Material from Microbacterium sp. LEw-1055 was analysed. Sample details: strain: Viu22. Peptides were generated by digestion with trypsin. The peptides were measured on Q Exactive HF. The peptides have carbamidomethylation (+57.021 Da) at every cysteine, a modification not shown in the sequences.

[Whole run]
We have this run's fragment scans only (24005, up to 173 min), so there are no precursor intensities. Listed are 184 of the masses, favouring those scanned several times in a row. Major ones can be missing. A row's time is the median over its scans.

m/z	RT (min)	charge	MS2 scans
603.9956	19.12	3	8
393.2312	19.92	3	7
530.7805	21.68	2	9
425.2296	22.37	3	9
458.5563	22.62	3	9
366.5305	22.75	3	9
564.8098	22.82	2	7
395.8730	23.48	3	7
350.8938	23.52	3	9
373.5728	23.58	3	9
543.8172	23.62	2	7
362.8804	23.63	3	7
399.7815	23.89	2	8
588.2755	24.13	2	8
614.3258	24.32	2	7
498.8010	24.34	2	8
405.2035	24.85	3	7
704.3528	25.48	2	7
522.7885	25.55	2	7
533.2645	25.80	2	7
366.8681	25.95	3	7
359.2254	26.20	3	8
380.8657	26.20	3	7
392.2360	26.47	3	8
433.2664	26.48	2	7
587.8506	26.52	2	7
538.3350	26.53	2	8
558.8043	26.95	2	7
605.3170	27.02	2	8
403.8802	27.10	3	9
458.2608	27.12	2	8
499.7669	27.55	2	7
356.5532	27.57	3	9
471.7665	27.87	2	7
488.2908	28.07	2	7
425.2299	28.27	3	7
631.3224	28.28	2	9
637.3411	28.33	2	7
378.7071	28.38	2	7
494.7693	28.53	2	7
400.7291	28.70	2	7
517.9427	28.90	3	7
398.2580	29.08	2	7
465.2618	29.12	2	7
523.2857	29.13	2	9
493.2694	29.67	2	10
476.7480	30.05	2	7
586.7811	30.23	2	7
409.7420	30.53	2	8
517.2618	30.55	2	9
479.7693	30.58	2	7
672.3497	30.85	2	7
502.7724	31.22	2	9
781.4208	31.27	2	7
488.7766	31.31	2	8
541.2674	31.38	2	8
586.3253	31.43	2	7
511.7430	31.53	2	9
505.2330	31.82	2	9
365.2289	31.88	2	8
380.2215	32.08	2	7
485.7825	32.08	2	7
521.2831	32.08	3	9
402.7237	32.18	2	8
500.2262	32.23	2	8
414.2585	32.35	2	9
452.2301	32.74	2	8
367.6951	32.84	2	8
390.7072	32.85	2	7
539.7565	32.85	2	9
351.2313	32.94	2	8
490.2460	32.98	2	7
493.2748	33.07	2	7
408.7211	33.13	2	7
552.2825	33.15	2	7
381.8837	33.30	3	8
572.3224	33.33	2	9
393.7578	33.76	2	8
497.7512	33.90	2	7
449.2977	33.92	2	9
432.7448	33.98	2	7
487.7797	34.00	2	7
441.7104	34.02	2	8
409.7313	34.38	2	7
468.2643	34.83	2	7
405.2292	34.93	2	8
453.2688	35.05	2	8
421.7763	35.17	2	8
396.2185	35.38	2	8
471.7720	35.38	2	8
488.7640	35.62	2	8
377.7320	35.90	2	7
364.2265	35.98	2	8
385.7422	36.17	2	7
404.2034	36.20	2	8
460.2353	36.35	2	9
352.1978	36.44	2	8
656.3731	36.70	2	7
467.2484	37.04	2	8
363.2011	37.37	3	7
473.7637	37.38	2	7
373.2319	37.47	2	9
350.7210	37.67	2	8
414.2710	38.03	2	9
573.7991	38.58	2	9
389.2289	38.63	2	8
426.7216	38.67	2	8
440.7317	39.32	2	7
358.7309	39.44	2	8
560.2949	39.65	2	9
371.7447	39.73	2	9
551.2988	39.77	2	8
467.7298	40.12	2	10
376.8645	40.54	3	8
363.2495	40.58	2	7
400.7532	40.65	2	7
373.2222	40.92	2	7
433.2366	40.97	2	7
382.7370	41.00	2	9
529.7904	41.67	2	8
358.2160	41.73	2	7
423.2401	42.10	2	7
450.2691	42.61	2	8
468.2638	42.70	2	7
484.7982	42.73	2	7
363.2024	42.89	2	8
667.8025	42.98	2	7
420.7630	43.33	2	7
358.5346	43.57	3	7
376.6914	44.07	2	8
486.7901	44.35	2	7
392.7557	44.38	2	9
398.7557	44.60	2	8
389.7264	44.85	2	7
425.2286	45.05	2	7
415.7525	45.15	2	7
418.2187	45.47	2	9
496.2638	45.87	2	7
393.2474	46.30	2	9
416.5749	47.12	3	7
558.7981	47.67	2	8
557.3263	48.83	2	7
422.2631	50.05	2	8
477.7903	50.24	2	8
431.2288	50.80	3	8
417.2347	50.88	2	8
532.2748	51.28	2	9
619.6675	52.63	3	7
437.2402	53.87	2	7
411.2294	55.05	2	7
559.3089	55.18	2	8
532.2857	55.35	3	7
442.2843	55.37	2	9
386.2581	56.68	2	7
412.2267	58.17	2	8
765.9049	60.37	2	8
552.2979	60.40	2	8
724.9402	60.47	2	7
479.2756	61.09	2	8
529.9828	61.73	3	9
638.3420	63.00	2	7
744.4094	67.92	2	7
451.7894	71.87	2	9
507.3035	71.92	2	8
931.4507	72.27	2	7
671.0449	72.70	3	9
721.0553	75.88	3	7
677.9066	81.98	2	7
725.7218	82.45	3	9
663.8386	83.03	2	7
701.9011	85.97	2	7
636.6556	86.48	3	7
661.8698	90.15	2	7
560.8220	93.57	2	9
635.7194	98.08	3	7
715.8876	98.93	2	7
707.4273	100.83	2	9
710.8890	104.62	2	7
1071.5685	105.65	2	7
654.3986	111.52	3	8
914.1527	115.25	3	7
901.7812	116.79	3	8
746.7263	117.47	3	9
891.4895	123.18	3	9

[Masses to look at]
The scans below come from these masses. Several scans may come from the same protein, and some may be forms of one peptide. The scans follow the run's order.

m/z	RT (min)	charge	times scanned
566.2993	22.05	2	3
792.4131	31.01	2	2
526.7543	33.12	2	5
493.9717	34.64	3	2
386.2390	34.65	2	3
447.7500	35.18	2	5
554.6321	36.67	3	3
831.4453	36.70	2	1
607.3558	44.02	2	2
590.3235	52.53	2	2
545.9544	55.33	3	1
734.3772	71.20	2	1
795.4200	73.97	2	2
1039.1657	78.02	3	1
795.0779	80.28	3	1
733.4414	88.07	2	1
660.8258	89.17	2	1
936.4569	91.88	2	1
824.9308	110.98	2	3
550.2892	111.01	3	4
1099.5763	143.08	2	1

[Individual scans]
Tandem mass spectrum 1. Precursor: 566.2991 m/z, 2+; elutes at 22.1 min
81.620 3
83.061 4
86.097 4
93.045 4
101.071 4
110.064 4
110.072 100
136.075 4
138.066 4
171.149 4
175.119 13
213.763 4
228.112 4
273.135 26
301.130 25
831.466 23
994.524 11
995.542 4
Suggested sequence: HYSLQQTVR (90%)
Matched peaks: 110.072 immonium H | 273.135 a2 | 301.130 b2 | 831.466 y7 | 175.119 y1 | 994.524 y8 | 86.097 immonium L/I | 101.071 immonium Q | 136.075 immonium Y

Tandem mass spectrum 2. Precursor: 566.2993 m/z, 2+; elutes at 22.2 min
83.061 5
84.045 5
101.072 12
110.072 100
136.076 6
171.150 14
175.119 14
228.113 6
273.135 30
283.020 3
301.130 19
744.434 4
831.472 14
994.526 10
Same precursor as scan 1 and at about the same time. The peaks in common include scan 1's b2, y1, y7 and y8.
Suggested sequence: HYSLQQTVR (99%)
Matched peaks: 110.072 immonium H | 273.135 a2 | 301.130 b2 | 175.119 y1 | 831.472 y7 | 101.072 immonium Q | 994.526 y8 | 136.076 immonium Y | 84.045 immonium Q-NH3 | 744.434 y6

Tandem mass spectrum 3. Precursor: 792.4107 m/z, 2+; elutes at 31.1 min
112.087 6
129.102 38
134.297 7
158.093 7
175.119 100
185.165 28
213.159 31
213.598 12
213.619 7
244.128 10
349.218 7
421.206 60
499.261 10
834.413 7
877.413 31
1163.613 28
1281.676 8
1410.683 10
Suggested sequence: not identified

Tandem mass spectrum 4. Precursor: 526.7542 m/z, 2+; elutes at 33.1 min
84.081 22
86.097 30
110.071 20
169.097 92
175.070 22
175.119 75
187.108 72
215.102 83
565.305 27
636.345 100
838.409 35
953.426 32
Suggested sequence: VDSDANYLR (99%)
Matched peaks: 636.345 y5 | 215.102 b2 | 175.119 y1 | 187.108 a2 | 838.409 y7 | 953.426 y8 | 86.097 immonium L/I | 565.305 y4

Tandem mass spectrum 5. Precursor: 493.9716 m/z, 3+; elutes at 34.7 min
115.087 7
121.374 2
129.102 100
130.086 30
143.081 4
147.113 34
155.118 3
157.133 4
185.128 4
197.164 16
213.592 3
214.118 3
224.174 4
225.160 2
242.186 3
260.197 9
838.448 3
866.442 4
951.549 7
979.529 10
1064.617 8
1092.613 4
Suggested sequence: KLAAAVDRPNALIK (60%)
Matched peaks: 129.102 y1-H2O | 147.113 y1 | 130.086 y1-NH3 | 260.197 y2 | 224.174 b2-H2O | 242.186 b2 | 214.118 int. AAA | 225.160 b2-NH3

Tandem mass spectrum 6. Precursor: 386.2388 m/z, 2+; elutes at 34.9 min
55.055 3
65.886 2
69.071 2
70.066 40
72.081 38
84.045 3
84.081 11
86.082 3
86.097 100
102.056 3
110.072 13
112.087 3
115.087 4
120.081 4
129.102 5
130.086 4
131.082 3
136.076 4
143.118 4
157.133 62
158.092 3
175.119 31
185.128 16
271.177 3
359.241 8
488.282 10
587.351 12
Suggested sequence: AIVEAIR (85%); else ALVEALR (10%)
Leucine and isoleucine cannot be told apart here.
Matched peaks (first sequence): 86.097 immonium L/I | 157.133 a2 | 72.081 immonium V | 175.119 y1 | 185.128 b2 | 587.351 y5 | 488.282 y4 | 359.241 y3 | 112.087 immonium R-NH3 | 84.045 immonium E-H2O | 102.056 immonium E | 158.092 y1-NH3 | 271.177 y2-NH3

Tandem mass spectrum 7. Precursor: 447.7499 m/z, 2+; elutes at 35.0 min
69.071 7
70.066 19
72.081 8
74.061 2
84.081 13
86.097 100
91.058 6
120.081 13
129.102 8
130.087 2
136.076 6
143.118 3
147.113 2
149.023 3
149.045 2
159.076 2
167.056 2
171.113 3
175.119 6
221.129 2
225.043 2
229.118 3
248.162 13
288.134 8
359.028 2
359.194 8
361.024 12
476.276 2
Suggested sequence: IGTFVETK (98%)
Matched peaks: 86.097 immonium L/I | 84.081 immonium K-NH3 | 248.162 y2 | 120.081 immonium F | 72.081 immonium V | 129.102 y1-H2O | 359.194 y3-H2O | 143.118 a2 | 229.118 int. VE | 171.113 b2 | 147.113 y1 | 159.076 int. GT | 476.276 y4 | 74.061 immonium T | 130.087 y1-NH3

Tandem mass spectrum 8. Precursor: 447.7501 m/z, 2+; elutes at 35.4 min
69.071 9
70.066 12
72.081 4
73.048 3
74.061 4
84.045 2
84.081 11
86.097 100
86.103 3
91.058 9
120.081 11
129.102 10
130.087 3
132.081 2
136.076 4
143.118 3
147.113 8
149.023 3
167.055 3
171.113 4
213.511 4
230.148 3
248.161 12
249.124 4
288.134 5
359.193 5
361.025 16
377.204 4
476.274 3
The same precursor as scan 7 and at about the same time. The peaks in common include that scan's b2, y1, y2 and y4.
Suggested sequence: IGTFVETK (99%)
Matched peaks: 86.097 immonium L/I | 248.161 y2 | 84.081 immonium K-NH3 | 120.081 immonium F | 129.102 y1-H2O | 147.113 y1 | 359.193 y3-H2O | 171.113 b2 | 377.204 y3 | 72.081 immonium V | 74.061 immonium T | 249.124 int. TF | 130.087 y1-NH3 | 476.274 y4 | 143.118 a2 | 230.148 y2-H2O | 84.045 immonium E-H2O

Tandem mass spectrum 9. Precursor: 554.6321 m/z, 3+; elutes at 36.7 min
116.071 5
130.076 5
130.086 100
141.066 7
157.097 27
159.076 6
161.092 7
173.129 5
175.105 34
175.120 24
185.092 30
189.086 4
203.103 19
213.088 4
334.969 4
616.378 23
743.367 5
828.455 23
Suggested sequence: TTTSSSIRPDVQTLR (90%)
Matched peaks: 175.105 a2 | 185.092 b2-H2O | 175.120 y1 | 616.378 y5 | 828.455 y7 | 203.103 b2 | 161.092 int. TS-CO | 189.086 int. TS | 213.088 int. PD

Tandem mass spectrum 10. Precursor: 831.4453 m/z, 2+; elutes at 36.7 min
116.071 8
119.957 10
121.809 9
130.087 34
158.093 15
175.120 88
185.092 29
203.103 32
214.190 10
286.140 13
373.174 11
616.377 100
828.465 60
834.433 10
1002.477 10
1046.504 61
Same neutral mass as scan 9, at another charge and at about the same time. Recurring here: that scan's b2, y1, y5 and y7.
Suggested sequence: TTTSSSIRPDVQTLR (90%)
Matched peaks: 616.377 y5 | 175.120 y1 | 1046.504 b10 | 828.465 y7 | 203.103 b2 | 185.092 b2-H2O | 158.093 y1-NH3 | 286.140 b3-H2O | 373.174 b4-H2O | 834.433 b8

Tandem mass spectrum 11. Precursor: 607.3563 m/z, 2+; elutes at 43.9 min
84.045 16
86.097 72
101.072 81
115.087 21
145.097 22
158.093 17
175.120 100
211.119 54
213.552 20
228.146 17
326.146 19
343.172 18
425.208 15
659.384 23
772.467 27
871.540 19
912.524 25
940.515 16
Suggested sequence: ARDVLSLGQVR (99%)
Matched peaks: 175.120 y1 | 101.072 immonium Q | 86.097 immonium L/I | 211.119 b2-NH3 | 772.467 y7 | 912.524 a9 | 659.384 y6 | 326.146 b3-NH3 | 871.540 y8 | 343.172 b3 | 158.093 y1-NH3 | 228.146 b2 | 84.045 immonium Q-NH3 | 940.515 b9 | 425.208 b4-NH3

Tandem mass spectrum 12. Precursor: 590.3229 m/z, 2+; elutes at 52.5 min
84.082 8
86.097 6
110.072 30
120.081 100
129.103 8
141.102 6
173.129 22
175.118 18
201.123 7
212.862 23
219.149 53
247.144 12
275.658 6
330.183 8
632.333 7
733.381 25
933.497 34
Suggested sequence: FVTVTAVTGER (90%)
Matched peaks: 120.081 immonium F | 219.149 a2 | 933.497 y9 | 733.381 y7 | 173.129 int. VT-CO | 175.118 y1 | 247.144 b2 | 330.183 b3-H2O | 201.123 int. VT | 632.333 y6

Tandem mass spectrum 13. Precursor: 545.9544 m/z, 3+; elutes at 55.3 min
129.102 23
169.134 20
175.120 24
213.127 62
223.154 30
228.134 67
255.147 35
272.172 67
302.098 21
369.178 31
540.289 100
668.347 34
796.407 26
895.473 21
Suggested sequence: EGDIVAGVVQQGPNPR (90%)
Matched peaks: 540.289 y5 | 228.134 int. VQ | 272.172 y2 | 255.147 y2-NH3 | 668.347 y6 | 796.407 y7 | 175.120 y1 | 895.473 y8 | 302.098 b3

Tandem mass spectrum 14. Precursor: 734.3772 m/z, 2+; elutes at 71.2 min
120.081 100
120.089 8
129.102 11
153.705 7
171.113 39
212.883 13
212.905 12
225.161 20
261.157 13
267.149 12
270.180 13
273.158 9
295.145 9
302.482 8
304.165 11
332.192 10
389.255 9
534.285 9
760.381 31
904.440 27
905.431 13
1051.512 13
Suggested sequence: IGVFFGSPETTAGGK (99%)
Matched peaks: 120.081 immonium F | 171.113 b2 | 760.381 y8 | 904.440 y10 | 270.180 b3 | 1051.512 y11 | 261.157 y3 | 267.149 int. FF-CO | 129.102 y1-H2O | 304.165 int. GVF | 332.192 y4 | 534.285 y6 | 295.145 int. FF

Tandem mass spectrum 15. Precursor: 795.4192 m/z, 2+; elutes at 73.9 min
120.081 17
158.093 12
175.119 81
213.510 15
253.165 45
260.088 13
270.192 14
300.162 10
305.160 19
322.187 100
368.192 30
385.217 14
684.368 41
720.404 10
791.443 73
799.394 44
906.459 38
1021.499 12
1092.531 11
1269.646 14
Suggested sequence: LRDIADDAVLGEFR (99%)
Matched peaks: 322.187 y2 | 175.119 y1 | 791.443 y7 | 253.165 b2-NH3 | 799.394 b7 | 684.368 b6 | 906.459 y8 | 368.192 b3-NH3 | 305.160 y2-NH3 | 120.081 immonium F | 385.217 b3 | 270.192 b2 | 1021.499 y9 | 158.093 y1-NH3 | 1092.531 y10 | 720.404 y6

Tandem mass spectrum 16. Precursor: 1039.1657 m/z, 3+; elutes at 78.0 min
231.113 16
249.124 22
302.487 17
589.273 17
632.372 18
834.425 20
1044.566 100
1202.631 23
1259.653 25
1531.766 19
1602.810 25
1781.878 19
Suggested sequence: GFFTTAISESGQESAASNAGSAPISDSLREK (60%)
Matched peaks: 1044.566 y9 | 1259.653 y12 | 1602.810 y16 | 1202.631 y11 | 249.124 int. FT | 834.425 y7 | 1531.766 y15 | 632.372 y5 | 231.113 int. FT-H2O

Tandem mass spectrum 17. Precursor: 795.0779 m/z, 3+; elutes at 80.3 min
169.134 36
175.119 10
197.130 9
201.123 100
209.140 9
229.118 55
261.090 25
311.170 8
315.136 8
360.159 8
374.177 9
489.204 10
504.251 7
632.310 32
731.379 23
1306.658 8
Suggested sequence: DLMELYGVRPELVHVQGSGQR (90%)
Matched peaks: 201.123 a2 | 229.118 b2 | 632.310 y6 | 261.090 int. ME | 731.379 y7 | 175.119 y1 | 489.204 b4 | 374.177 int. LME | 360.159 b3 | 504.251 y5

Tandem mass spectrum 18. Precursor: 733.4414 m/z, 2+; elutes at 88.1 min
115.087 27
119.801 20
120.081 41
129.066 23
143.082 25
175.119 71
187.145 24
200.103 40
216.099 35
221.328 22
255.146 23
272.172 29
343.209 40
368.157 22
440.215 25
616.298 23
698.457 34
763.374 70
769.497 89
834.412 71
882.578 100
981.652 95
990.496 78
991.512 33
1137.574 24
Suggested sequence: AAGADVVIAPTLVLR (99%)
Matched peaks: 882.578 y8 | 981.652 y9 | 769.497 y7 | 175.119 y1 | 200.103 b3 | 698.457 y6 | 115.087 a2 | 143.082 b2 | 368.157 b5-H2O
Looks chimeric with: AGSLFGVAFSADAPR, charge 2, m/z 733.37; its peaks: 129.066 b2 | 216.099 b3 | 272.172 y2 | 343.209 y3 | 763.374 y7 | 834.412 y8 | 990.496 y10 | 1137.574 y11

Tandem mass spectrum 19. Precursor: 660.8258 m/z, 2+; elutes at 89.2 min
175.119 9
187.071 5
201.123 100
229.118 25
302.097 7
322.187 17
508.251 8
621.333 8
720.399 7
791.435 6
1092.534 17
Relative to scan 15, the neutral mass is about 269.19 Da lighter. The peaks in common include that scan's y1, y2, y6, y7 and y10.
Suggested sequence: DIADDAVLGEFR (99%)
Matched peaks: 201.123 a2 | 229.118 b2 | 322.187 y2 | 1092.534 y10 | 175.119 y1 | 508.251 y4 | 621.333 y5 | 720.399 y6 | 302.097 int. ADD | 791.435 y7 | 187.071 int. AD

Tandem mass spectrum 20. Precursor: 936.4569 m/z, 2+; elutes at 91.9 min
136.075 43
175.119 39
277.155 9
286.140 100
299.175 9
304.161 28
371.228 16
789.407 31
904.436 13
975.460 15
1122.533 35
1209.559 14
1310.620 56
Suggested sequence: IGDLYTSFADTAAIEER (99%)
Matched peaks: 286.140 b3 | 1310.620 y12 | 136.075 immonium Y | 175.119 y1 | 1122.533 y10 | 789.407 y7 | 304.161 y2 | 904.436 y8 | 277.155 int. LY

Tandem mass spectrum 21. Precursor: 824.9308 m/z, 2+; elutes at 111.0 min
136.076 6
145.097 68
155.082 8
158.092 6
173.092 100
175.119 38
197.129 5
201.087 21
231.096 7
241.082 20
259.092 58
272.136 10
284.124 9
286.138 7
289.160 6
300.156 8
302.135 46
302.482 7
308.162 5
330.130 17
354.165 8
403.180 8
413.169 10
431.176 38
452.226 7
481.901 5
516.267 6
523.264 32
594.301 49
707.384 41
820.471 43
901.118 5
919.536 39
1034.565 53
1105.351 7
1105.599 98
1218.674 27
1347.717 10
Suggested sequence: TAEEIADVLLAAYNR (99%)
Matched peaks: 173.092 b2 | 1105.599 y10 | 145.097 a2 | 259.092 int. EE | 1034.565 y9 | 594.301 y5 | 302.135 b3 | 820.471 y7 | 707.384 y6 | 919.536 y8 | 431.176 b4 | 175.119 y1 | 523.264 y4 | 1218.674 y11 | 201.087 int. AE | 241.082 int. EE-H2O | 330.130 int. AEE | 1347.717 y12 | 272.136 y2-NH3 | 413.169 b4-H2O | 284.124 b3-H2O | 300.156 int. IAD | 403.180 a4 | 155.082 b2-H2O | 452.226 y3 | 286.138 int. ADV | 231.096 int. EE-CO | 289.160 y2 | 136.076 immonium Y | 158.092 y1-NH3

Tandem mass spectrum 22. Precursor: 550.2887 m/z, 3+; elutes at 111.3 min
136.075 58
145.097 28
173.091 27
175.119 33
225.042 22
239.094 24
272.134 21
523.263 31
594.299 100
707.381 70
The same neutral mass as scan 21, at another charge and at about the same time. The peaks in common include scan 21's b2, y1, y4, y5 and y6.
Suggested sequence: TAEEIADVLLAAYNR (90%)
Matched peaks: 594.299 y5 | 707.381 y6 | 136.075 immonium Y | 175.119 y1 | 523.263 y4 | 145.097 a2 | 173.091 b2 | 272.134 y2-NH3

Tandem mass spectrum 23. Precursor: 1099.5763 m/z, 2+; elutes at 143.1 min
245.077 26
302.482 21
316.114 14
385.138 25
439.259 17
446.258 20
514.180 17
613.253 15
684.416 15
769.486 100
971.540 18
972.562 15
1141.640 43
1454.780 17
Suggested sequence: ESADEVLEALGISDPLLDLAK (60%)
Matched peaks: 769.486 y7 | 1141.640 y11 | 245.077 int. DE | 385.138 b4-H2O | 446.258 y4 | 971.540 y9 | 514.180 b5-H2O | 613.253 b6-H2O | 316.114 int. ADE

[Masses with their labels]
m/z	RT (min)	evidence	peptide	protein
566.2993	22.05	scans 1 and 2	HYSLQQTVR	-
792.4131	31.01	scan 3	unknown	-
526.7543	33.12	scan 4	VDSDANYLR	-
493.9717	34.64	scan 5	KLAAAVDRPNALIK (uncertain)	-
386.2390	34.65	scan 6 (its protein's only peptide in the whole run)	AIVEAIR	Short chain dehydrogenase (A0A4Y3QJI8) (rests on one peptide)
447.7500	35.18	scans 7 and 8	IGTFVETK	-
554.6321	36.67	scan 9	TTTSSSIRPDVQTLR	-
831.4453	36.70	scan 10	TTTSSSIRPDVQTLR	-
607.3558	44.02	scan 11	ARDVLSLGQVR	-
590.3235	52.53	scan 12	FVTVTAVTGER	-
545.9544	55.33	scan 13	EGDIVAGVVQQGPNPR	nusA
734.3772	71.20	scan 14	IGVFFGSPETTAGGK	recA
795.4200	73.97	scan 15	LRDIADDAVLGEFR	nusA
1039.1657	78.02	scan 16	GFFTTAISESGQESAASNAGSAPISDSLREK (uncertain)	-
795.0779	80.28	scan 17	DLMELYGVRPELVHVQGSGQR	-
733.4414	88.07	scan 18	AAGADVVIAPTLVLR	-
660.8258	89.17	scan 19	DIADDAVLGEFR	nusA
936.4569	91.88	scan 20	IGDLYTSFADTAAIEER	-
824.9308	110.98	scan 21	TAEEIADVLLAAYNR	-
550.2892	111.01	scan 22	TAEEIADVLLAAYNR	-
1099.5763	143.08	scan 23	ESADEVLEALGISDPLLDLAK (uncertain)	-

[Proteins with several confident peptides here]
- Scans 13, 15 and 19: 3 peptides of Transcription termination/antitermination protein NusA (nusA, A0A147EXU5, Microbacterium testaceum). These scans cover residues 99-112 and 115-130 of its 329 residues.